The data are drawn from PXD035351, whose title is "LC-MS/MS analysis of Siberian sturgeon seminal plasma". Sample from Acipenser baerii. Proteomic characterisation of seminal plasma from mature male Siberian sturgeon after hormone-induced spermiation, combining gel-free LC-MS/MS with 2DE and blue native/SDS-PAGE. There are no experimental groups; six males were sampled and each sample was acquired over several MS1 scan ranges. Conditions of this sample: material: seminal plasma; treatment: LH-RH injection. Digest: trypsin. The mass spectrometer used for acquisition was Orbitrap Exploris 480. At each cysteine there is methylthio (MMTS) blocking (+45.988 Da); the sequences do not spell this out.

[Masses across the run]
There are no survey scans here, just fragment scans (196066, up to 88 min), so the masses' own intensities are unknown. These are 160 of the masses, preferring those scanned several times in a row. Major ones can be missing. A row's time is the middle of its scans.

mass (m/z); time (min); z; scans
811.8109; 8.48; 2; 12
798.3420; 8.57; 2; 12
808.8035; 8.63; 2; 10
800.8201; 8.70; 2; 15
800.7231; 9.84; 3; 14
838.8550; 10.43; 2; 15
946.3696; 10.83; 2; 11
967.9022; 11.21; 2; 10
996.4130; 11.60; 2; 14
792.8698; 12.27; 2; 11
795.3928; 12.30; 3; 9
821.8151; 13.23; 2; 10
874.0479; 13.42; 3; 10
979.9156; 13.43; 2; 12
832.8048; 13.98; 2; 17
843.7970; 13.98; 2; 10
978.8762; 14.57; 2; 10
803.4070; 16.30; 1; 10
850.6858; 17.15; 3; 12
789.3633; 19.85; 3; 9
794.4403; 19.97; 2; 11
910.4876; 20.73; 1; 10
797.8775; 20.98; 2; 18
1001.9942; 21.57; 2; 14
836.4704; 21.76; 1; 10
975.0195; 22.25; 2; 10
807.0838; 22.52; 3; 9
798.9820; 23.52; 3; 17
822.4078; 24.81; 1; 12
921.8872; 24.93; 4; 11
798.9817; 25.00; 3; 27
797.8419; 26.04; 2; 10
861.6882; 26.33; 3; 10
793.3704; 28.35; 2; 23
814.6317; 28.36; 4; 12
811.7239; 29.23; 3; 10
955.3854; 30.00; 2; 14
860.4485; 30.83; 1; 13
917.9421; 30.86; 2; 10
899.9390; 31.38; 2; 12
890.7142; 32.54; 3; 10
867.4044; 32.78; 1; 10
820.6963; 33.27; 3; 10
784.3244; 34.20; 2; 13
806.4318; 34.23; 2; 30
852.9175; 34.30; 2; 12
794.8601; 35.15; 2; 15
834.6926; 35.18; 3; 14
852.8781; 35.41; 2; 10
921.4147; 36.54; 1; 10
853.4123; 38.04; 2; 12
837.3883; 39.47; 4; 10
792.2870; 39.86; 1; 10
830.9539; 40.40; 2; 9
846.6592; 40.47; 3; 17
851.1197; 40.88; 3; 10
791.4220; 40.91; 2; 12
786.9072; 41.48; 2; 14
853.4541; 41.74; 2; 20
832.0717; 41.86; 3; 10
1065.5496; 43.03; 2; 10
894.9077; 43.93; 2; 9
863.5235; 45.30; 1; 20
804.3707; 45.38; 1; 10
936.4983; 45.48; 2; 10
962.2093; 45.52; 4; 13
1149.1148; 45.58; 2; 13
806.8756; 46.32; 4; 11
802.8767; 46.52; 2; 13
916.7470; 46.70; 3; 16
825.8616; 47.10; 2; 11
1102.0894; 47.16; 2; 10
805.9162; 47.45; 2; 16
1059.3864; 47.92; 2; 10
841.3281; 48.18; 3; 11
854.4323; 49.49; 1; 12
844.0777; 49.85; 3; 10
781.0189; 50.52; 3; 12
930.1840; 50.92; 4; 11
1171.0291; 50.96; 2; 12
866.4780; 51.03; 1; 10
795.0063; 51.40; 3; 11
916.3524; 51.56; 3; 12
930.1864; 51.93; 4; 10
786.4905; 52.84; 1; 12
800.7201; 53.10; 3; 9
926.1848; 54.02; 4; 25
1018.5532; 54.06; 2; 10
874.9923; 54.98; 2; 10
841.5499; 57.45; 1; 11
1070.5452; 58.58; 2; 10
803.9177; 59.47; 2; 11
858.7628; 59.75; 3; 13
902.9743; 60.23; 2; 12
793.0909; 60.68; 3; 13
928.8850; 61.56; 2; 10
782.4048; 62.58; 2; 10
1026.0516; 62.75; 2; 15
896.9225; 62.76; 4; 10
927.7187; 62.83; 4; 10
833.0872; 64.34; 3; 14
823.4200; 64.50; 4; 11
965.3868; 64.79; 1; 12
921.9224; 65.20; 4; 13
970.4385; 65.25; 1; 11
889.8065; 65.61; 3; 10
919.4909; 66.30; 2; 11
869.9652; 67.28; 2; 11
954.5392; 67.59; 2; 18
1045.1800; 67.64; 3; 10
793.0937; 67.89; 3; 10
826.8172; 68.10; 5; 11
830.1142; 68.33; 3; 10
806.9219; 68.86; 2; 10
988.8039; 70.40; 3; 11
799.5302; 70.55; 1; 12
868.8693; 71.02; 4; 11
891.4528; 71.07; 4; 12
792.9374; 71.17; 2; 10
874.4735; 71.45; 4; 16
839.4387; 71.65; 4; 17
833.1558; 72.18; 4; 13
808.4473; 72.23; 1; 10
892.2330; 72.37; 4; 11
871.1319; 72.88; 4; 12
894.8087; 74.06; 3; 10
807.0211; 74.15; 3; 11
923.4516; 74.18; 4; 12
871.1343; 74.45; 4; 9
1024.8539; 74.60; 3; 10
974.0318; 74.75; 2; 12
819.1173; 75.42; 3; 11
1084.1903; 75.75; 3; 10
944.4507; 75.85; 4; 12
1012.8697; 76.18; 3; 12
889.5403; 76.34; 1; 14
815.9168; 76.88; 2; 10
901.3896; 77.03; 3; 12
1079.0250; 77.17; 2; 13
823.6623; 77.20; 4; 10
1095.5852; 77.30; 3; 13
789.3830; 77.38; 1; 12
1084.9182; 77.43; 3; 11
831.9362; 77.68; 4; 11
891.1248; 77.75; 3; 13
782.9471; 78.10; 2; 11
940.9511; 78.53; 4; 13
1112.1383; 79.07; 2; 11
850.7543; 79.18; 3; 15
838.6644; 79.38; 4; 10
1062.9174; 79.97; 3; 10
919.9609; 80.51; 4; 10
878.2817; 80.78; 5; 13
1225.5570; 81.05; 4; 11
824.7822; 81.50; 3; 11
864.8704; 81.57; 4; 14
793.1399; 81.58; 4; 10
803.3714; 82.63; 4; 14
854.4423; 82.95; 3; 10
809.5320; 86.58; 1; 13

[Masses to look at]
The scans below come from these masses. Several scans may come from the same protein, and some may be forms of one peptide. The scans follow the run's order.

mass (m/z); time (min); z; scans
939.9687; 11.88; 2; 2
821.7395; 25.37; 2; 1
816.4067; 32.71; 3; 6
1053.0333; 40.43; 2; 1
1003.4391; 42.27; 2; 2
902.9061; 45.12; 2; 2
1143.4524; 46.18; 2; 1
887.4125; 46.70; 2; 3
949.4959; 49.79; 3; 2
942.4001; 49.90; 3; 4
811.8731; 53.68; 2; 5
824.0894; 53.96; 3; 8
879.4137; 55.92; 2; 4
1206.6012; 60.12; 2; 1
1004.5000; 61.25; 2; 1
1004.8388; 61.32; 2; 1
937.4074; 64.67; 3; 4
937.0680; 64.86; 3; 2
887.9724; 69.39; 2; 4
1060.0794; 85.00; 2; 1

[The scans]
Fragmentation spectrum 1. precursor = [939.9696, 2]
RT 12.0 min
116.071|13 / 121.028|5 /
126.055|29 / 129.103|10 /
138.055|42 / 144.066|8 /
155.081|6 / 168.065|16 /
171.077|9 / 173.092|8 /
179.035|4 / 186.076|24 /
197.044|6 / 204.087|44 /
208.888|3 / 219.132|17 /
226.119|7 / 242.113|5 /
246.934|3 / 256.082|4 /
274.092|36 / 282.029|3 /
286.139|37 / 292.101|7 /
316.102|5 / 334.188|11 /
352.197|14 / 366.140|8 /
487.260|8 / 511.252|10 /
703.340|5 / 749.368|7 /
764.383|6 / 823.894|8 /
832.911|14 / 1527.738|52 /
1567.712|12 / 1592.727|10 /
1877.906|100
Suggested sequence: ITHPDGQVSLQSEPSQR (0.90)
Protein: Fascin (EOD39_12143, A0A444UM68, Acipenser ruthenus)
Fragment assignments: y14 at 1527.738, b3 at 352.197, y15++ at 832.911, b3-H2O at 334.188, y15-H2O++ at 823.894, y4 at 487.260, b7 at 749.368, y14++ at 764.383, y6 at 703.340

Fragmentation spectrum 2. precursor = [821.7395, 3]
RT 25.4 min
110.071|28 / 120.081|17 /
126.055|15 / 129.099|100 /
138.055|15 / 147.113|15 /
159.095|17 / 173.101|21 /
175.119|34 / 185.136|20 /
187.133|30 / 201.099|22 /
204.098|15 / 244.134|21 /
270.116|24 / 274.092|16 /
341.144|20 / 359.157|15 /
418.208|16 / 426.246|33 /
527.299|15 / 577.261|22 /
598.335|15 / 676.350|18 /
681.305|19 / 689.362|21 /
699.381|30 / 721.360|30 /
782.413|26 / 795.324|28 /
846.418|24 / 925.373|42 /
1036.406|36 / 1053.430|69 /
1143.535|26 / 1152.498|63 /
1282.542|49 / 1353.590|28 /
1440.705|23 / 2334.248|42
Suggested sequence: ADDKFMSVKPN[+0.9840]GQVVM[+15.9949]TATPPGR (0.85); or ADDKFMSVKPNGQ[+0.9840]VVM[+15.9949]TATPPGR (0.05)
Protein: Fascin (EOD39_12143, A0A444UM68, Acipenser ruthenus)
Fragment assignments for the first candidate: y1 at 175.119, y4 at 426.246, y7 at 699.381, y14++ at 721.360, b7 at 795.324, y8-CH4SO at 782.413, y8 at 846.418, b5 at 577.261, y14-CH4SO++ at 689.362, immonium F at 120.081, y6 at 598.335, y5 at 527.299, internal-DDK at 359.157

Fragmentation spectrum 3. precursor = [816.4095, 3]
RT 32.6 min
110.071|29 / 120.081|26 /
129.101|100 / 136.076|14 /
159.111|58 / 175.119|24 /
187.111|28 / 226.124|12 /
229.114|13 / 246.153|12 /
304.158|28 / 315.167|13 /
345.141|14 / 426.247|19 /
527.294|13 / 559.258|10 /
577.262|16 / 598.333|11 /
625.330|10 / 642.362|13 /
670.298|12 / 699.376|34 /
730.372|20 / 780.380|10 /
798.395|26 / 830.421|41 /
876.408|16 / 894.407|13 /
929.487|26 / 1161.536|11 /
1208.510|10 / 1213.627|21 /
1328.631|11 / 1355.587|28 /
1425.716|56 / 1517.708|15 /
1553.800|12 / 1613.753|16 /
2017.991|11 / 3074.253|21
Against scan 2, this peptide measures about 15.99 Da lighter. Recurring here: that scan's b5, y1, y4, y5, y6 and y7. Moved by the same mass: that scan's y8 to 830.421.
Suggested sequence: ADDKFMSVKPN[+0.9840]GQVVMTATPPGR (0.95)
Protein: Fascin (EOD39_12143, A0A444UM68, Acipenser ruthenus)
Fragment assignments: y14 at 1425.716, y8 at 830.421, y7 at 699.376, immonium F at 120.081, y9 at 929.487, y1 at 175.119, y12 at 1213.627, y4 at 426.247, b5 at 577.262, b8 at 894.407, y5 at 527.294, y15 at 1553.800, y19 at 2017.991, y6 at 598.333, b5-H2O at 559.258

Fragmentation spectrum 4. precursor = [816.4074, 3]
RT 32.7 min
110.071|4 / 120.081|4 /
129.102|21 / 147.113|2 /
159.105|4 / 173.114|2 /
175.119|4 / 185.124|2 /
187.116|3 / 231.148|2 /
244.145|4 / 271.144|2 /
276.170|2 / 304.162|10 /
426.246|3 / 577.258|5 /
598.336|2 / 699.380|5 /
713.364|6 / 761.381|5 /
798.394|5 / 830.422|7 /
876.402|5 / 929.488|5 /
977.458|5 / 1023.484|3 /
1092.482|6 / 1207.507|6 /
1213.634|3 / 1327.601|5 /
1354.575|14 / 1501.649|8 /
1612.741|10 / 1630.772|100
The same precursor as scan 3 and at about the same time. The peaks in common include scan 3's b5, y1, y4, y6, y7, y8, y9 and y12.
Suggested sequence: ADDKFMSVKPN[+0.9840]GQVVMTATPPGR (0.90)
Protein: Fascin (EOD39_12143, A0A444UM68, Acipenser ruthenus)
Fragment assignments: y8 at 830.422, y14++ at 713.364, b5 at 577.258, y9 at 929.488, y7 at 699.380, b8-H2O at 876.402, immonium F at 120.081, y1 at 175.119, y4 at 426.246, y12 at 1213.634, y6 at 598.336

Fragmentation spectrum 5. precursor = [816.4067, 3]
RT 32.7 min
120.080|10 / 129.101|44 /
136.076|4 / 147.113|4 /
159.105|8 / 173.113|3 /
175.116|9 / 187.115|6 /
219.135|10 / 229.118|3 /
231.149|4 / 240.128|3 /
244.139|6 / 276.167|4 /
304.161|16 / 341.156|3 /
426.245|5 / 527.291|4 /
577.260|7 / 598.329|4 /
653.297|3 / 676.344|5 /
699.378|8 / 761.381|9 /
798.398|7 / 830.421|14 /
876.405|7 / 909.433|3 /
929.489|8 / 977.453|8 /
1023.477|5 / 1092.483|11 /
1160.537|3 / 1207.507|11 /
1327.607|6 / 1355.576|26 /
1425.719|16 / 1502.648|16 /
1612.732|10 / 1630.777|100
The same precursor as scan 4 and at about the same time. The peaks in common include scan 4's b5, y1, y4, y6, y7, y8 and y9.
Suggested sequence: ADDKFMSVKPN[+0.9840]GQVVMTATPPGR (0.85); or another sequence or form (0.15)
Protein: Fascin (EOD39_12143, A0A444UM68, Acipenser ruthenus)
Fragment assignments: y14 at 1425.719, y8 at 830.421, immonium F at 120.080, y1 at 175.116, y9 at 929.489, y7 at 699.378, b5 at 577.260, y4 at 426.245, y6 at 598.329, y5 at 527.291

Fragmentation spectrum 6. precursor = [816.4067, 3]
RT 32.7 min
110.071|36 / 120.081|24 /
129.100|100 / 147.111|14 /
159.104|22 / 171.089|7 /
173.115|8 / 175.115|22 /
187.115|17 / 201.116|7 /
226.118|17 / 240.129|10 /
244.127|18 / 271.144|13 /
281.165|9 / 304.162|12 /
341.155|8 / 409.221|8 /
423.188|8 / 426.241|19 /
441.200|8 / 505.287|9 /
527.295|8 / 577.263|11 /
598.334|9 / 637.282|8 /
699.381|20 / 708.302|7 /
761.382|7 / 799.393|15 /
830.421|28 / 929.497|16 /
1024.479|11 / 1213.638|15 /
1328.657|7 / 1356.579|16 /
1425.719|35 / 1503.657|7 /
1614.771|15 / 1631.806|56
The same precursor as scan 5 and at about the same time. Recurring here: that scan's b5, y5, y6, y7, y8, y9 and y14.
Suggested sequence: ADDKFMSVKPN[+0.9840]GQVVMTATPPGR (0.98)
Protein: Fascin (EOD39_12143, A0A444UM68, Acipenser ruthenus)
Fragment assignments: y14 at 1425.719, y8 at 830.421, immonium F at 120.081, y7 at 699.381, y9 at 929.497, y12 at 1213.638, b5 at 577.263, y6 at 598.334, y5 at 527.295, y4-NH3 at 409.221, y13 at 1328.657, b6 at 708.302

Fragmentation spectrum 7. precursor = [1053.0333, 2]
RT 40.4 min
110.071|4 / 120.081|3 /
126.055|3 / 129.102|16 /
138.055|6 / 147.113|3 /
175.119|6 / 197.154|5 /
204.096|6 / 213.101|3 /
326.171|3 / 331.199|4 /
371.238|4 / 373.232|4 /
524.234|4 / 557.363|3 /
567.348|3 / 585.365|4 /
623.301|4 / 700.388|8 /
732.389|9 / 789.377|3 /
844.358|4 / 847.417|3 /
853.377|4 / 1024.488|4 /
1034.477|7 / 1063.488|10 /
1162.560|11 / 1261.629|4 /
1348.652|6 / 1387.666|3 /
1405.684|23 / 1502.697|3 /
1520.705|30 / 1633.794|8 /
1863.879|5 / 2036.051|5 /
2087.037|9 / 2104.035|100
Suggested sequence: KIETLN[+0.9840]GSVVSEDSEIIRD (0.99)
Protein: Keratin, type II cytoskeletal 8-like (krt8, A0AAD8CIC5, Acipenser oxyrinchus) (or a close relative)
Fragment assignments: y14 at 1520.705, y13 at 1405.684, y10 at 1162.560, y9 at 1063.488, y6 at 732.389, y15 at 1633.794, b6 at 700.388, y12 at 1348.652, y17 at 1863.879, y11 at 1261.629, b5 at 585.365, y7 at 847.417, y14-H2O at 1502.697, a5 at 557.363, b5-H2O at 567.348, y13-H2O at 1387.666

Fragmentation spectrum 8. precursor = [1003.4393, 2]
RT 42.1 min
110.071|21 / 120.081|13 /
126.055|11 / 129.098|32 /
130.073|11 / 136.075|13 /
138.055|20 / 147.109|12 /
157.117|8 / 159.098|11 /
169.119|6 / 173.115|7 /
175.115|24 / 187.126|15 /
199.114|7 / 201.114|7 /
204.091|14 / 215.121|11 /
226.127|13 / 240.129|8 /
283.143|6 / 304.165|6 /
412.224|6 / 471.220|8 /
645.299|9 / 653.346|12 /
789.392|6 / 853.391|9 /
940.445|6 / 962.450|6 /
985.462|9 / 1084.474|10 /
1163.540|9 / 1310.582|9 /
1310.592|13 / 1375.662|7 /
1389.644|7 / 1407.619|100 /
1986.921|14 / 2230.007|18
Suggested sequence: DVGQAQPPEGSGDDSPFFR (0.90)
Protein: Protein AMBP (AMBP, A0AAD8CQX8, Acipenser oxyrinchus)
Fragment assignments: y13 at 1407.619, immonium F at 120.081, y5 at 653.346, y10 at 1084.474, y12 at 1310.582, b5 at 471.220

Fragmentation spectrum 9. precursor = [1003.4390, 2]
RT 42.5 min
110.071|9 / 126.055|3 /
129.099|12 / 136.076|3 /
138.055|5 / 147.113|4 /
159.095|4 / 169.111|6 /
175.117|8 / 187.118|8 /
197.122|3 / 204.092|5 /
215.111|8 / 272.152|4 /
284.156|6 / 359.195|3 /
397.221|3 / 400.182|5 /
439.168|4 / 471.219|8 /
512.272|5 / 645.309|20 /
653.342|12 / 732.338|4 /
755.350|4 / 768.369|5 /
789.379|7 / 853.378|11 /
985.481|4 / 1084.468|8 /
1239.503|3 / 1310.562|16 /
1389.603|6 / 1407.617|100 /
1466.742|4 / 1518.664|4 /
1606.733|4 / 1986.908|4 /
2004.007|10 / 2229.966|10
Same precursor as scan 8 and at about the same time. Recurring here: that scan's b5, y5, y10, y12 and y13.
Suggested sequence: DVGQAQPPEGSGDDSPFFR (0.90)
Protein: Protein AMBP (AMBP, A0AAD8CQX8, Acipenser oxyrinchus)
Fragment assignments: y13 at 1407.617, y12 at 1310.562, y5 at 653.342, y10 at 1084.468, y1 at 175.117, b5 at 471.219, y13-H2O at 1389.603, y6 at 768.369, b4 at 400.182

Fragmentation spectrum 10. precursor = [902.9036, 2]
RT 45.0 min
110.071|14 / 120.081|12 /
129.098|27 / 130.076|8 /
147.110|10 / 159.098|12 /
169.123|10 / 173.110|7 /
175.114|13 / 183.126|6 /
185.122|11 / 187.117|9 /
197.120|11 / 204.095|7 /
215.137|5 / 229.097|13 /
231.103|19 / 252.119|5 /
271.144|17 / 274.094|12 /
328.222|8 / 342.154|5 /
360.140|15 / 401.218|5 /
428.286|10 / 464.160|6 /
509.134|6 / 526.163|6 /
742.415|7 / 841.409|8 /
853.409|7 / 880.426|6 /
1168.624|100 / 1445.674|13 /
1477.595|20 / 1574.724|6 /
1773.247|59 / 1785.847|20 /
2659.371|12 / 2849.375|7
Suggested sequence: TEECQPSEIREEPVL (0.90)
Protein: Protein AMBP (AMBP, A0AAD8CQX8, Acipenser oxyrinchus)
Fragment assignments: y10 at 1168.624, b12 at 1477.595, b3 at 360.140, y12 at 1445.674, y3 at 328.222, y6 at 742.415, b4 at 509.134, y13 at 1574.724

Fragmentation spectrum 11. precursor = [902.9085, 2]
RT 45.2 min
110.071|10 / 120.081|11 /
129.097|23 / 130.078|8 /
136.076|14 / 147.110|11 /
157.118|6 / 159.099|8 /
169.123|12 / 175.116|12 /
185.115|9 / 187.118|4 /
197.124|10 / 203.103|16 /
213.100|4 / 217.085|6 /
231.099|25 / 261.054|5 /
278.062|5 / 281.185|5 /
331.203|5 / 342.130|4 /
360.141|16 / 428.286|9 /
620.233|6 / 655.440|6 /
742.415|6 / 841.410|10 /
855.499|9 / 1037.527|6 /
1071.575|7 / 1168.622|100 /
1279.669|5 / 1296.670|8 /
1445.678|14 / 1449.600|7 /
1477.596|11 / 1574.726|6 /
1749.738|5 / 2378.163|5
The same precursor as scan 10 and at about the same time. Recurring here: that scan's b3, b12, y6, y10, y12 and y13.
Suggested sequence: TEECQPSEIREEPVL (0.99)
Protein: Protein AMBP (AMBP, A0AAD8CQX8, Acipenser oxyrinchus)
Fragment assignments: y10 at 1168.622, b2 at 231.099, b3 at 360.141, a2 at 203.103, y12 at 1445.678, b12 at 1477.596, y7 at 855.499, y11 at 1296.670, y9 at 1071.575, a12 at 1449.600, y13 at 1574.726, y6 at 742.415, y11-NH3 at 1279.669, internal-CQ at 278.062, b3-H2O at 342.130

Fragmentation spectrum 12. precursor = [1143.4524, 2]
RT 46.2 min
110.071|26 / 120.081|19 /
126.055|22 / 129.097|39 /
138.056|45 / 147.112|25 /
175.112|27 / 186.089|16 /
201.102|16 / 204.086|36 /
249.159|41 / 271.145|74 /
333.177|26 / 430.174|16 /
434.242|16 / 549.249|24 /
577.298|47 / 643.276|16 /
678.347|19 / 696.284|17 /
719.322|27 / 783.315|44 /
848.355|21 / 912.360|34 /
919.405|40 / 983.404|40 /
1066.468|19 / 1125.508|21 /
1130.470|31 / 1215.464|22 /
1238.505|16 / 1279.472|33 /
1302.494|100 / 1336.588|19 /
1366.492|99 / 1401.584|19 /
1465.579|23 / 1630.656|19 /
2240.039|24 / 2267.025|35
Suggested sequence: YLGGAEDNVSCFAESM[+15.9949]TDGEK with an M+1 precursor (0.90); or YLGGAEDN[+0.9840]VSCFAESM[+15.9949]TDGEK (0.10)
Either deamidation, or the instrument picked a heavier isotope.
Protein: Fascin (EOD39_12143, A0A444UM68, Acipenser ruthenus)
Fragment assignments for the first candidate: b12 at 1302.494, y12 at 1366.492, y7 at 783.315, a2 at 249.159, y9 at 983.404, b9 at 919.405, y8 at 912.360, y11 at 1279.472, y10 at 1130.470, y7-CH4SO at 719.322, y3 at 333.177, y1 at 147.112, y5 at 549.249, y13 at 1465.579, y11-CH4SO at 1215.464, immonium F at 120.081, y10-CH4SO at 1066.468, y6 at 696.284

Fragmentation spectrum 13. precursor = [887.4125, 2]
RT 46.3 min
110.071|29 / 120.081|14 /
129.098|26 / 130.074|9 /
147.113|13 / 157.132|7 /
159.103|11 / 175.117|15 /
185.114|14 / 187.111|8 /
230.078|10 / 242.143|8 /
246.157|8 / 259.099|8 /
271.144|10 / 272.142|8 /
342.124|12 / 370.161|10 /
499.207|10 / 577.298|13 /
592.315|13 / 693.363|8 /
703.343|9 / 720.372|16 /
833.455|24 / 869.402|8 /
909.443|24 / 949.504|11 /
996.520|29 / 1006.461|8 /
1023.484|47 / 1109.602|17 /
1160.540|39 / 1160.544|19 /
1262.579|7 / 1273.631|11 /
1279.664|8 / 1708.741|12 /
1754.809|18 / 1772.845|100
Suggested sequence: DNSNSM[+15.9949]LYLQMNSLK (0.99)
Protein: Ig heavy chain V region G4 (EOD39_17370, A0A444V3J6, Acipenser ruthenus)
Fragment assignments: y8 at 996.520, y7 at 833.455, y9 at 1109.602, y6 at 720.372, y5 at 592.315, y1 at 147.113, b2 at 230.078, y6-NH3 at 703.343

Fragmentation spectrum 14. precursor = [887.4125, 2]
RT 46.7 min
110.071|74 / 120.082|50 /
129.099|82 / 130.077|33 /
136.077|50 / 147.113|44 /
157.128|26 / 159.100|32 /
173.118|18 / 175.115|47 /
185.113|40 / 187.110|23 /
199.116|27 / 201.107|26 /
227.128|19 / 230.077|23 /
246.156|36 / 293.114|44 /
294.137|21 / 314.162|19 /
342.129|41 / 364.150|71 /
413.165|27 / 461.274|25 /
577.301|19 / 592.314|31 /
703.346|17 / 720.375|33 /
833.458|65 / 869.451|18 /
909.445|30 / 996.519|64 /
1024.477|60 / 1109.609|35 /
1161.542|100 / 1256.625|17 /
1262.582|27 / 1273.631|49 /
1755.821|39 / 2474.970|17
The same precursor as scan 13 and at about the same time. Shared peaks include scan 13's b2, y1, y5, y6, y7, y8 and y9.
Suggested sequence: DNSNSM[+15.9949]LYLQMNSLK (0.99)
Protein: Ig heavy chain V region G4 (EOD39_17370, A0A444V3J6, Acipenser ruthenus)
Fragment assignments: y7 at 833.458, y8 at 996.519, immonium Y at 136.077, y1 at 147.113, y9 at 1109.609, y6 at 720.375, y5 at 592.314, y4 at 461.274, b2 at 230.077, y6-NH3 at 703.346, y10 at 1256.625

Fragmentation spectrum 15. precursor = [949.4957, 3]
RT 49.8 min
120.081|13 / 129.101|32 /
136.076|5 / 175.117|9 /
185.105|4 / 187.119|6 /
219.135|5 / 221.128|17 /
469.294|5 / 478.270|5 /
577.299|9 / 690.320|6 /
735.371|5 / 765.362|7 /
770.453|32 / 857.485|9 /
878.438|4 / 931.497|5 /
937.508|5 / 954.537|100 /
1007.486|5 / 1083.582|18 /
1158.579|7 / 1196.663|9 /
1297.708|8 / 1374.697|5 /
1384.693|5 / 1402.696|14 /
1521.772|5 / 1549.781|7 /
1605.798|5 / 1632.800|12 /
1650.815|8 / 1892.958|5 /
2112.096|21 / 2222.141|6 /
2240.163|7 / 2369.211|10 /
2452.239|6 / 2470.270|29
Suggested sequence: TFKTEQPGRDELFTLEPSPGQLSIR (0.99)
Protein: Fascin (EOD39_12143, A0A444UM68, Acipenser ruthenus)
Fragment assignments: y9 at 954.537, y7 at 770.453, y22 at 2470.270, y19 at 2112.096, y10 at 1083.582, a2 at 221.128, b12 at 1402.696, immonium F at 120.081, b14-H2O at 1632.800, y21 at 2369.211, y11 at 1196.663, y1 at 175.117, y8 at 857.485, y12 at 1297.708, b14 at 1650.815, y20 at 2240.163, b13 at 1549.781, y20-H2O at 2222.141, y22-H2O at 2452.239, a12 at 1374.697, y9-NH3 at 937.508, b16 at 1892.958, b6 at 735.371, b4 at 478.270, a13 at 1521.772, b12-H2O at 1384.693

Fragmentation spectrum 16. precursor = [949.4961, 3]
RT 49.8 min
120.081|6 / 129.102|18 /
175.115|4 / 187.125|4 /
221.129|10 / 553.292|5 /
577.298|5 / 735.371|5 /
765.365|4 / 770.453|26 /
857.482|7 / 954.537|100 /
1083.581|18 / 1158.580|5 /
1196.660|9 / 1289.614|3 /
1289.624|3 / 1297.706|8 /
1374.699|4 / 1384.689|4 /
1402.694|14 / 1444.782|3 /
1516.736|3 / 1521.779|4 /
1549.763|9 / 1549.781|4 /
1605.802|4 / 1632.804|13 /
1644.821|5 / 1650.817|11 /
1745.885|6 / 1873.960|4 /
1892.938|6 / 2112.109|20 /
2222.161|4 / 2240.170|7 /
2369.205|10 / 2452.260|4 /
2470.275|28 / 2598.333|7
Same precursor as scan 15 and at about the same time. Shared peaks include that scan's y9, y10, y11, y12, y19, y20, y21 and y22.
Suggested sequence: TFKTEQPGRDELFTLEPSPGQLSIR (0.99)
Protein: Fascin (EOD39_12143, A0A444UM68, Acipenser ruthenus)
Fragment assignments: y9 at 954.537, y22 at 2470.275, y7 at 770.453, y19 at 2112.109, y10 at 1083.581, b12 at 1402.694, b14-H2O at 1632.804, b14 at 1650.817, a2 at 221.129, y21 at 2369.205, y11 at 1196.660, b13 at 1549.763, y12 at 1297.706, y8 at 857.482, y20 at 2240.170, y23 at 2598.333, b15-H2O at 1745.885, b16 at 1892.938, immonium F at 120.081, b6 at 735.371, y22-H2O at 2452.260, y20-H2O at 2222.161, a12 at 1374.699, b12-H2O at 1384.689, a13 at 1521.779, b11 at 1289.614, y13 at 1444.782

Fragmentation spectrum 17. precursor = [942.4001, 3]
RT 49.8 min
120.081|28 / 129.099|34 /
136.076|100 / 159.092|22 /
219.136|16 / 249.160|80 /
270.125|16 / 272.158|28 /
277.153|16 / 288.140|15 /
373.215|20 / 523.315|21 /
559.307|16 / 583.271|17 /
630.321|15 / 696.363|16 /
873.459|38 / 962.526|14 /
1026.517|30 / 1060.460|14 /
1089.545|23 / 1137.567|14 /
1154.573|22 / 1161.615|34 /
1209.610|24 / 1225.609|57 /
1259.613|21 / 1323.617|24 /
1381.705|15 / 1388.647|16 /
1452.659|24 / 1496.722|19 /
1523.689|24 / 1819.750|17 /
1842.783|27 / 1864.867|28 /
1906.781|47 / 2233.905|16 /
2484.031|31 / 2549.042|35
Suggested sequence: YLGGAEDNVSCFAESM[+15.9949]TDGEKWTPR (0.90)
Protein: Fascin (EOD39_12143, A0A444UM68, Acipenser ruthenus)
Fragment assignments: immonium Y at 136.076, a2 at 249.160, y16 at 1906.781, y7 at 873.459, y23 at 2549.042, immonium F at 120.081, y16-CH4SO at 1842.783, y11 at 1323.617, y12 at 1452.659, y13 at 1523.689, y9 at 1089.545, immonium W at 159.092, y11-CH4SO at 1259.613, y3 at 373.215, y15 at 1819.750, b2 at 277.153, y4 at 559.307, y12-CH4SO at 1388.647, y18++ at 1060.460

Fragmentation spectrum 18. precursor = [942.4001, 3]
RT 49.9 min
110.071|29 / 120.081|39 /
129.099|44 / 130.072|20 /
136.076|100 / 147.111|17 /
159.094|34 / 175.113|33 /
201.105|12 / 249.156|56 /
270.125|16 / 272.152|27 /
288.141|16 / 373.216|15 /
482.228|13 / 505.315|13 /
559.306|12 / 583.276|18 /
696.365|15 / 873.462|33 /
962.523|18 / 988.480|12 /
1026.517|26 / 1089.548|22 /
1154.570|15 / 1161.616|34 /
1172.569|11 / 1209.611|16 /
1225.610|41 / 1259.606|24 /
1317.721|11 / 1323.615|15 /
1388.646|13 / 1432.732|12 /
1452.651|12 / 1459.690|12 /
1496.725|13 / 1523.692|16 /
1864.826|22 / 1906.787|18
Same precursor as scan 17 and at about the same time. Shared peaks include that scan's y3, y4, y7, y9, y11, y12, y13 and y16.
Suggested sequence: YLGGAEDNVSCFAESM[+15.9949]TDGEKWTPR (0.90)
Protein: Fascin (EOD39_12143, A0A444UM68, Acipenser ruthenus)
Fragment assignments: immonium Y at 136.076, a2 at 249.156, immonium F at 120.081, immonium W at 159.094, y7 at 873.462, y11-CH4SO at 1259.606, y9 at 1089.548, y16 at 1906.787, y13 at 1523.692, y3 at 373.216, y11 at 1323.615, y12-CH4SO at 1388.646, y4 at 559.306, y12 at 1452.651, y13-CH4SO at 1459.690, y8 at 988.480

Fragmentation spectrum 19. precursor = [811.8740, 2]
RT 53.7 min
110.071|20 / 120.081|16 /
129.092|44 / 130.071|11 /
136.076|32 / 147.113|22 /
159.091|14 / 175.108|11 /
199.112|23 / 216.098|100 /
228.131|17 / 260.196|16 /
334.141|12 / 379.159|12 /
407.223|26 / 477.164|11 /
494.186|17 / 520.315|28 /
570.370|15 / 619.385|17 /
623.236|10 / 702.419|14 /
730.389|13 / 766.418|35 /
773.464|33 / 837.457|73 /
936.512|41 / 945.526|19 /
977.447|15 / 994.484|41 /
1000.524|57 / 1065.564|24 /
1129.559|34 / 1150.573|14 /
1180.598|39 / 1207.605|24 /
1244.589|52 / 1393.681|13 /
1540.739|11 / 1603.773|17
Suggested sequence: TNYDEYAMMLMLK (0.90)
Protein: Protein AMBP (AMBP, A0AAD8CQX8, Acipenser oxyrinchus)
Fragment assignments: b2 at 216.098, y10 at 1244.589, y6 at 766.418, y9 at 1129.559, immonium Y at 136.076, y1 at 147.113, b4 at 494.186, y2 at 260.196, b3 at 379.159, b4-NH3 at 477.164, b5 at 623.236
Probable co-eluting peptide: INWGGVGGIDSIM[+15.9949]ASK, charge 2, m/z 810.91; its peaks: y10 at 994.484, y12 at 1150.573, y13 at 1207.605, y14 at 1393.681

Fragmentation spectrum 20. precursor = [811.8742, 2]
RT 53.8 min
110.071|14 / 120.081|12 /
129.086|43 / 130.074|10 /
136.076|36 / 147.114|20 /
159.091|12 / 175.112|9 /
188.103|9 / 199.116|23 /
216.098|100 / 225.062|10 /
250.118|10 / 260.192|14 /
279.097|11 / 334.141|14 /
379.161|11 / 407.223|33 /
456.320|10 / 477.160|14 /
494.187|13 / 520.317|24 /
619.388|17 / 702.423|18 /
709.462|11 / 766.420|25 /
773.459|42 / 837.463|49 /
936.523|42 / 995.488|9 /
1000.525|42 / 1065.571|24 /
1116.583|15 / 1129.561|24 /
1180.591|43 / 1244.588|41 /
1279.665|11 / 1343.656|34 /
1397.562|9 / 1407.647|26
Same precursor as scan 19 and at about the same time. Shared peaks include scan 19's b2, b3, b4, y1, y2, y9 and y10.
Suggested sequence: TNYDEYAMMLMLK (0.90)
Protein: Protein AMBP (AMBP, A0AAD8CQX8, Acipenser oxyrinchus)
Fragment assignments: b2 at 216.098, y10 at 1244.588, immonium Y at 136.076, y11 at 1407.647, y9 at 1129.561, y1 at 147.114, b4-NH3 at 477.160, y2 at 260.192, b4 at 494.187, b3 at 379.161, a2 at 188.103

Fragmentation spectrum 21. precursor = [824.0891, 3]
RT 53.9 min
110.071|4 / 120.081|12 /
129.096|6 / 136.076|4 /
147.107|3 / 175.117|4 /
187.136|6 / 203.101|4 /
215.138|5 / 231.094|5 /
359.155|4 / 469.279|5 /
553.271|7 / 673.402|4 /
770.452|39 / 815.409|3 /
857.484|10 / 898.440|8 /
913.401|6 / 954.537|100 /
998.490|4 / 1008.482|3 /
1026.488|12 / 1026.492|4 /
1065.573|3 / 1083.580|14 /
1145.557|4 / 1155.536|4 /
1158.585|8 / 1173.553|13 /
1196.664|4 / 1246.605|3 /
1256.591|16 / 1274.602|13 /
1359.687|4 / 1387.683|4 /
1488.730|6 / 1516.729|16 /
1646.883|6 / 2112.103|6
Compared with scan 15, the neutral mass is about 376.22 Da lighter. Shared peaks include scan 15's y1, y7, y8, y9, y10, y11 and y19. Shifted by that mass: scan 15's b6 to 359.155 (b3 here), b12 to 1026.488 (b9 here), b13 to 1173.553 (b10 here), b14 to 1274.602 (b11 here), b16 to 1516.729 (b13 here).
Suggested sequence: TEQPGRDELFTLEPSPGQLSIR (0.99)
Protein: Fascin (EOD39_12143, A0A444UM68, Acipenser ruthenus)
Fragment assignments: y9 at 954.537, y7 at 770.452, b13 at 1516.729, b11-H2O at 1256.591, y10 at 1083.580, b11 at 1274.602, b10 at 1173.553, immonium F at 120.081, b9 at 1026.488, y8 at 857.484, b8 at 913.401, y19 at 2112.103, a13 at 1488.730, internal-TL at 215.138, y1 at 175.117, b10-H2O at 1155.536, y11 at 1196.664, y6 at 673.402, a2 at 203.101, b12 at 1387.683, a10 at 1145.557, a9 at 998.490, b3 at 359.155, a12 at 1359.687, a11 at 1246.605, b9-H2O at 1008.482, y10-H2O at 1065.573

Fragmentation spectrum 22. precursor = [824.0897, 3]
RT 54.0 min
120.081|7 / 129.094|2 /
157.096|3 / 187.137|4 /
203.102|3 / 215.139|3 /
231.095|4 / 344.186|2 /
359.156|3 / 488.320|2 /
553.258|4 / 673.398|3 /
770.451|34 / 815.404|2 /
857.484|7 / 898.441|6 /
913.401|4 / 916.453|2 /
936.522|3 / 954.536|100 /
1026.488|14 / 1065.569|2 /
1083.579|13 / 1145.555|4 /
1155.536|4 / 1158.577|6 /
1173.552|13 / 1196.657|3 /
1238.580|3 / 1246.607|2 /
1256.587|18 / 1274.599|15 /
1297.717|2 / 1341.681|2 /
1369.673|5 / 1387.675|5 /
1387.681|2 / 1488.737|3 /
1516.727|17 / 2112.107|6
The same precursor as scan 21 and at about the same time. Recurring here: that scan's b13, y6, y7, y8, y9, y10, y11 and y19.
Suggested sequence: TEQPGRDELFTLEPSPGQLSIR (0.99)
Protein: Fascin (EOD39_12143, A0A444UM68, Acipenser ruthenus)
Fragment assignments: y9 at 954.536, y7 at 770.451, b11-H2O at 1256.587, b13 at 1516.727, b11 at 1274.599, b9 at 1026.488, y10 at 1083.579, b10 at 1173.552, immonium F at 120.081, y8 at 857.484, y19 at 2112.107, b12-H2O at 1369.673, a10 at 1145.555, b10-H2O at 1155.536, b8 at 913.401, b2 at 231.095, a13 at 1488.737, internal-TL at 215.139, y11 at 1196.657, b3 at 359.156, y9-H2O at 936.522, y6 at 673.398, a2 at 203.102, y10-H2O at 1065.569, y12 at 1297.717, y4 at 488.320, b12 at 1387.681, a11 at 1246.607

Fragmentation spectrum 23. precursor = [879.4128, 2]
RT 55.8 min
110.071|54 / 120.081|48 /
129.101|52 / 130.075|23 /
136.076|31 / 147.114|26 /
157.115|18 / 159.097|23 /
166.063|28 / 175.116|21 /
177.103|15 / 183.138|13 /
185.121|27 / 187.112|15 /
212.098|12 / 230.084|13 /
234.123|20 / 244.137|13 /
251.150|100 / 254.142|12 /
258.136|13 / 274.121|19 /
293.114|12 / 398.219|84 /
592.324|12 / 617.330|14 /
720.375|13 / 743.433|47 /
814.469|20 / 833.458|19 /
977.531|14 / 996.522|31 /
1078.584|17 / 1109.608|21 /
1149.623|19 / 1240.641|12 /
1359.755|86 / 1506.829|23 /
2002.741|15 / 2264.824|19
Against scan 13, this peptide measures about 16.00 Da lighter. The peaks in common include scan 13's y1, y6, y7, y8 and y9.
Suggested sequence: DNSNSMLYLQMNSLK (0.99)
Protein: Ig heavy chain V region G4 (EOD39_17370, A0A444V3J6, Acipenser ruthenus)
Fragment assignments: immonium Y at 136.076, y8 at 996.522, y1 at 147.114, y9 at 1109.608, y7 at 833.458, y6 at 720.375, y10 at 1240.641
Probable co-eluting peptide: IHFPLATYAPVISAEK, charge 2, m/z 878.98; its peaks: b2 at 251.150, b3 at 398.219, y7 at 743.433, y8 at 814.469, y9 at 977.531, y10 at 1078.584, y11 at 1149.623, y13 at 1359.755, y14 at 1506.829

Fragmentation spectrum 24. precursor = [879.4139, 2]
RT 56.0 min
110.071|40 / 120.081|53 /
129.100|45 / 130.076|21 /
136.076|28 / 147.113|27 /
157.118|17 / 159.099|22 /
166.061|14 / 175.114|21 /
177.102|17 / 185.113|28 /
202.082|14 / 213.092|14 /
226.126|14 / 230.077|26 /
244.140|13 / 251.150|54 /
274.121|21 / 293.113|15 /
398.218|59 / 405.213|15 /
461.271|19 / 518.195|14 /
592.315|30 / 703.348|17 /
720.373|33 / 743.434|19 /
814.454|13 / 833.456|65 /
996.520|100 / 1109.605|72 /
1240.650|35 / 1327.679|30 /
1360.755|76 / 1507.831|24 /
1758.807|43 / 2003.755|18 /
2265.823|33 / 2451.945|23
Same precursor as scan 23 and at about the same time. Recurring here: that scan's y1, y6, y7, y8, y9 and y10.
Suggested sequence: DNSNSMLYLQMNSLK (0.99)
Protein: Ig heavy chain V region G4 (EOD39_17370, A0A444V3J6, Acipenser ruthenus)
Fragment assignments: y8 at 996.520, y9 at 1109.605, y7 at 833.456, y10 at 1240.650, y6 at 720.373, y5 at 592.315, y11 at 1327.679, immonium Y at 136.076, y1 at 147.113, b2 at 230.077, y4 at 461.271, y6-NH3 at 703.348, internal-YLQ at 405.213, a2 at 202.082

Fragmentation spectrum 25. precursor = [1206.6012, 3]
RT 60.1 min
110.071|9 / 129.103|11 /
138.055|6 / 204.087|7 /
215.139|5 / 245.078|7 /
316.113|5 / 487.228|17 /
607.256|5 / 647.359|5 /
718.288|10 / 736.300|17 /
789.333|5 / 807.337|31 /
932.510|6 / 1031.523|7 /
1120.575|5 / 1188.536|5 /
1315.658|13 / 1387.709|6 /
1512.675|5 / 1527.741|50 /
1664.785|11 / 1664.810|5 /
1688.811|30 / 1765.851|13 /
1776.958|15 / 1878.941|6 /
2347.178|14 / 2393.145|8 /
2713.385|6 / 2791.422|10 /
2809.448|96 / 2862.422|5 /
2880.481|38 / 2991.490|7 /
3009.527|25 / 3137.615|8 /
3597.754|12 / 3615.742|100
Suggested sequence: LTCDKEAPSSTSVFILITHPDGQVSLQSEPSQR with an M+1 precursor (0.90)
Protein: Fascin (EOD39_12143, A0A444UM68, Acipenser ruthenus)
Fragment assignments: y14 at 1527.741, b7 at 807.337, b6 at 736.300, y16 at 1765.851, y12 at 1315.658, b6-H2O at 718.288, immonium H at 110.071, y9 at 1031.523, y17 at 1878.941, y25 at 2713.385, b5 at 607.256, y15 at 1664.810, b7-H2O at 789.333, b2 at 215.139, b14 at 1512.675

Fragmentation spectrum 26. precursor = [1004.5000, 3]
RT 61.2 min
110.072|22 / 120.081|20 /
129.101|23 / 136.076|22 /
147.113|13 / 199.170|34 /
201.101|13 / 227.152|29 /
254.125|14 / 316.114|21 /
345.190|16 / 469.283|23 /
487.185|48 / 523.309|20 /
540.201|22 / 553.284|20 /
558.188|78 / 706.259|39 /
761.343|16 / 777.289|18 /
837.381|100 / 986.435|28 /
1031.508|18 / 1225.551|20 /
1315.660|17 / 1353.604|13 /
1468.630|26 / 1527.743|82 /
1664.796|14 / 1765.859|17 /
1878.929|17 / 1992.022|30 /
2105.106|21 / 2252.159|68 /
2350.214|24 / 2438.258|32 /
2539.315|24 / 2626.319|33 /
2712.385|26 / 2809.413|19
Suggested sequence: EAPSSTSVFILITHPDGQVSLQSEPSQR with an M+1 precursor (0.90)
Protein: Fascin (EOD39_12143, A0A444UM68, Acipenser ruthenus)
Fragment assignments: y14 at 1527.743, y20 at 2252.159, y24 at 2626.319, y22 at 2438.258, y18 at 1992.022, y23 at 2539.315, immonium H at 110.072, y19 at 2105.106, immonium F at 120.081, y9 at 1031.508, y16 at 1765.859, y17 at 1878.929, y12 at 1315.660, y15 at 1664.796

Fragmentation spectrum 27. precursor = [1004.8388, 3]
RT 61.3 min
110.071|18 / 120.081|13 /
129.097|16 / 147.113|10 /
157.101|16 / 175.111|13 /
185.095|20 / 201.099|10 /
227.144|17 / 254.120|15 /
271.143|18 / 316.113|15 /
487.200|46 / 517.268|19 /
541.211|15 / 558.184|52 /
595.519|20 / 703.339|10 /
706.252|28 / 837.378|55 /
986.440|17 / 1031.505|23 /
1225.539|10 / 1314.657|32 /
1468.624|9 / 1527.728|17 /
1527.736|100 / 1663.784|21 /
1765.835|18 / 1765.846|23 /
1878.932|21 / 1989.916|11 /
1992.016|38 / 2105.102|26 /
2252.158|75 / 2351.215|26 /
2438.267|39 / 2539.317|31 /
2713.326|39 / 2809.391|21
Suggested sequence: EAPSSTSVFILITHPDGQVSLQSEPSQR with an M+2 precursor (0.90)
Protein: Fascin (EOD39_12143, A0A444UM68, Acipenser ruthenus)
Fragment assignments: y14 at 1527.736, y20 at 2252.158, y22 at 2438.267, y18 at 1992.016, y23 at 2539.317, y21 at 2351.215, y19 at 2105.102, y16 at 1765.846, y9 at 1031.505, y17 at 1878.932, immonium H at 110.071, immonium F at 120.081, y6 at 703.339

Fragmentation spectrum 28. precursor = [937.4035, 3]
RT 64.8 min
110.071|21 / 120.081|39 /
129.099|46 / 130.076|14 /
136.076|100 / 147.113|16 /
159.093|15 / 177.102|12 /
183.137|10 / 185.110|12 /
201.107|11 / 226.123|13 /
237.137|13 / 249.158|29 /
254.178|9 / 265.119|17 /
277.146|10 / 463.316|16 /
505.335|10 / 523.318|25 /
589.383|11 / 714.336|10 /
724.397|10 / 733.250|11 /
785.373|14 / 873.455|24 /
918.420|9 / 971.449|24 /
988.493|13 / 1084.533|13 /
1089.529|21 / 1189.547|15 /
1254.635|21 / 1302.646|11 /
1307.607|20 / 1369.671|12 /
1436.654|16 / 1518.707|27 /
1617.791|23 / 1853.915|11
Suggested sequence: YLGGAEDNVSCFAESMTDGEKWTPR with an M+1 precursor (0.55); or another sequence or form (0.45)
Protein: Fascin (EOD39_12143, A0A444UM68, Acipenser ruthenus), if the peptide is right
Fragment assignments: immonium Y at 136.076, immonium F at 120.081, a2 at 249.158, y7 at 873.455, y8-NH3 at 971.449, y9 at 1089.529, y11 at 1307.607, y12 at 1436.654, immonium W at 159.093, y8 at 988.493

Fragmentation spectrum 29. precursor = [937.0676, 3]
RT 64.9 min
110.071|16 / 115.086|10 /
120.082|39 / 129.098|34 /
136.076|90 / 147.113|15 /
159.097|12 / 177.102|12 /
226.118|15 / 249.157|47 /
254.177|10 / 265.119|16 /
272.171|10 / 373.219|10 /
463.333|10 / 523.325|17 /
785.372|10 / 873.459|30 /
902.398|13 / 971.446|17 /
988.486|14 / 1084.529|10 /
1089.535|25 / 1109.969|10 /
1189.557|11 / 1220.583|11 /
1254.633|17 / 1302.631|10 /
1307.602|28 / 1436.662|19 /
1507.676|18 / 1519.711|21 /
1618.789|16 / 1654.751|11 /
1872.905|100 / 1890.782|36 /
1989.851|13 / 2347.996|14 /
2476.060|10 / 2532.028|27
Relative to scan 17, the neutral mass is about 16.00 Da lighter. The peaks in common include that scan's y3, y7 and y9. Moved by the same mass: that scan's y11 to 1307.602, y12 to 1436.662, y13 to 1507.676, y16 to 1890.782.
Suggested sequence: YLGGAEDNVSCFAESMTDGEKWTPR (0.99)
Protein: Fascin (EOD39_12143, A0A444UM68, Acipenser ruthenus)
Fragment assignments: immonium Y at 136.076, a2 at 249.157, immonium F at 120.082, y16 at 1890.782, y7 at 873.459, y11 at 1307.602, y9 at 1089.535, y12 at 1436.662, y13 at 1507.676, y8-NH3 at 971.446, y20 at 2347.996, y8 at 988.486, b9-NH3 at 902.398, y17 at 1989.851, y10 at 1220.583, y14 at 1654.751, y3 at 373.219, y19++ at 1109.969, y22 at 2476.060, y2 at 272.171

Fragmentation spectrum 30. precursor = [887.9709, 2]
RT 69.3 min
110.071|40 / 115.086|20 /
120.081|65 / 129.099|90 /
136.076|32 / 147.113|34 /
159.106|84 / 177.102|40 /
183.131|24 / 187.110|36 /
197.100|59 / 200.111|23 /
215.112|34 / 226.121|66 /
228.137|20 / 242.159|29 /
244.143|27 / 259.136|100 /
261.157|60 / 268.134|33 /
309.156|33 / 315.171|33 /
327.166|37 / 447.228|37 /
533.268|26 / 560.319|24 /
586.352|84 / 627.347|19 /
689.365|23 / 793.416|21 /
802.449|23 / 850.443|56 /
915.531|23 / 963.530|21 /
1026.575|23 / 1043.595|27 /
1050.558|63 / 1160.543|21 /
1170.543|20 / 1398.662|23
Suggested sequence: [+42.0106]-ATAPQTLSLGFINSANK (0.90)
Protein: Fascin (EOD39_12143, A0A444UM68, Acipenser ruthenus)
Fragment assignments: immonium F at 120.081, y10 at 1050.558, y2 at 261.157, y8 at 850.443, internal-PQT at 327.166, a2 at 187.110, y1 at 147.113, internal-PQT-H2O at 309.156, y5 at 533.268, y7 at 793.416, y9 at 963.530

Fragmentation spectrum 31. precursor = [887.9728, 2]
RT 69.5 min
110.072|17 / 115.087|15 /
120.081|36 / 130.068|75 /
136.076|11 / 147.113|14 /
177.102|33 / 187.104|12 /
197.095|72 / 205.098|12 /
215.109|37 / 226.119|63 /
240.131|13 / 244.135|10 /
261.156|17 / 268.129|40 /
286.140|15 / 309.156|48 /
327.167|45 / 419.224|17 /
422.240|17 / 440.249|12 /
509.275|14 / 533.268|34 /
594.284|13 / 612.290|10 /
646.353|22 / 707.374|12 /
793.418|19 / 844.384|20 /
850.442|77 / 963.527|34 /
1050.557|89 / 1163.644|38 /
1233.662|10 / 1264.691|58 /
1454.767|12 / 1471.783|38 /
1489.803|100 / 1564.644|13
Same precursor as scan 30 and at about the same time. The peaks in common include that scan's y1, y2, y5, y7, y8, y9 and y10.
Suggested sequence: [+42.0106]-ATAPQTLSLGFINSANK (0.99)
Protein: Fascin (EOD39_12143, A0A444UM68, Acipenser ruthenus)
Fragment assignments: y14 at 1489.803, y10 at 1050.557, y8 at 850.442, b2-H2O at 197.095, internal-PQ at 226.119, y12 at 1264.691, internal-PQT-H2O at 309.156, internal-PQT at 327.167, b3-H2O at 268.129, y14-H2O at 1471.783, y11 at 1163.644, immonium F at 120.081, y5 at 533.268, y9 at 963.527, internal-GF-CO at 177.102, y6 at 646.353, y7 at 793.418, y2 at 261.156, y4 at 419.224, b3 at 286.140, y1 at 147.113, b6-H2O at 594.284, b7-H2O at 707.374, internal-GF at 205.098, internal-PQTL at 440.249

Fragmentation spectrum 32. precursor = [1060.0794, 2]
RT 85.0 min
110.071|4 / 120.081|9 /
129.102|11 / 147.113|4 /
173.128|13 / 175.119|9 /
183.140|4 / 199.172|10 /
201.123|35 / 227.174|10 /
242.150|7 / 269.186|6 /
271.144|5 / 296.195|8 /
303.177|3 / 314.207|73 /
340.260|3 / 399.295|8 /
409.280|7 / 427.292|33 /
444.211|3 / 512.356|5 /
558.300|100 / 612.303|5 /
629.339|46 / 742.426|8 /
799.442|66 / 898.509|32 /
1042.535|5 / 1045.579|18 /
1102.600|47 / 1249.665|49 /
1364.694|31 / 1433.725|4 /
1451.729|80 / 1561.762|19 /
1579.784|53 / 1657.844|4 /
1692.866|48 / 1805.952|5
Suggested sequence: SLLILQSDFGFVGLAPGTQR (0.99)
Protein: Fascin (EOD39_12143, A0A444UM68, Acipenser ruthenus)
Fragment assignments: y5 at 558.300, y14 at 1451.729, b3 at 314.207, y8 at 799.442, y15 at 1579.784, y12 at 1249.665, y16 at 1692.866, y11 at 1102.600, y6 at 629.339, b2 at 201.123, b4 at 427.292, y9 at 898.509, y13 at 1364.694, y15-H2O at 1561.762, y10 at 1045.579, a2 at 173.128, internal-LL at 227.174, immonium F at 120.081, y1 at 175.119, b3-H2O at 296.195, y7 at 742.426, a4 at 399.295, internal-LQ at 242.150, b4-H2O at 409.280, y17 at 1805.952, y14-H2O at 1433.725, internal-LQSD at 444.211, internal-LLI at 340.260, y2 at 303.177

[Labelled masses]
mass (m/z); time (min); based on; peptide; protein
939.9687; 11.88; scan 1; ITHPDGQVSLQSEPSQR; Fascin (A0A444UM68)
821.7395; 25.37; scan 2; ADDKFMSVKPN[+0.9840]GQVVM[+15.9949]TATPPGR; Fascin (A0A444UM68)
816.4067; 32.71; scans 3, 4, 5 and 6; ADDKFMSVKPN[+0.9840]GQVVMTATPPGR; Fascin (A0A444UM68)
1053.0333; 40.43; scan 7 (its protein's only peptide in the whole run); KIETLN[+0.9840]GSVVSEDSEIIRD; krt8 (or a close relative) (rests on one peptide)
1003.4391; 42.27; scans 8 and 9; DVGQAQPPEGSGDDSPFFR; AMBP
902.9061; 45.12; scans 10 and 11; TEECQPSEIREEPVL; AMBP
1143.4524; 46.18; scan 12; YLGGAEDNVSCFAESM[+15.9949]TDGEK with an M+1 precursor; Fascin (A0A444UM68)
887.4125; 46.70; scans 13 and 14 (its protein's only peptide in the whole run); DNSNSM[+15.9949]LYLQMNSLK; Ig heavy chain V region G4 (A0A444V3J6) (rests on one peptide)
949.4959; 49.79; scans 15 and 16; TFKTEQPGRDELFTLEPSPGQLSIR; Fascin (A0A444UM68)
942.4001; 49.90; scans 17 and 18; YLGGAEDNVSCFAESM[+15.9949]TDGEKWTPR; Fascin (A0A444UM68)
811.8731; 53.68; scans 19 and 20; TNYDEYAMMLMLK; AMBP
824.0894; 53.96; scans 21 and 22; TEQPGRDELFTLEPSPGQLSIR; Fascin (A0A444UM68)
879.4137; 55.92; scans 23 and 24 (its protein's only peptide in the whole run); DNSNSMLYLQMNSLK; Ig heavy chain V region G4 (A0A444V3J6) (rests on one peptide)
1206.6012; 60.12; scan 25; LTCDKEAPSSTSVFILITHPDGQVSLQSEPSQR with an M+1 precursor; Fascin (A0A444UM68)
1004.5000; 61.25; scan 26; EAPSSTSVFILITHPDGQVSLQSEPSQR with an M+1 precursor; Fascin (A0A444UM68)
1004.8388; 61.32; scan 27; EAPSSTSVFILITHPDGQVSLQSEPSQR with an M+2 precursor; Fascin (A0A444UM68)
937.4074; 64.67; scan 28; YLGGAEDNVSCFAESMTDGEKWTPR with an M+1 precursor (uncertain); Fascin (A0A444UM68), if the peptide is right
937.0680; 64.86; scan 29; YLGGAEDNVSCFAESMTDGEKWTPR; Fascin (A0A444UM68)
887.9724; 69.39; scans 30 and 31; [+42.0106]-ATAPQTLSLGFINSANK; Fascin (A0A444UM68)
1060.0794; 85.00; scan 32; SLLILQSDFGFVGLAPGTQR; Fascin (A0A444UM68)

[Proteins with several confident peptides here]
- Scans 1, 2, 3, 4, 5, 6, 12, 15, 16, 17, 18, 21, 22, 25, 26, 27, 29, 30, 31 and 32: 10 peptides of Fascin (EOD39_12143, A0A444UM68, Acipenser ruthenus). These scans cover residues 2-18, 72-129, 235-259, 341-363 and 375-394 of its 471 residues. Scan 28 may belong here too.
- Scans 8, 9, 10, 11, 19 and 20: 3 peptides of Protein AMBP (AMBP, A0AAD8CQX8, Acipenser oxyrinchus). These scans cover residues 121-133, 180-194 and 200-218 of its 346 residues.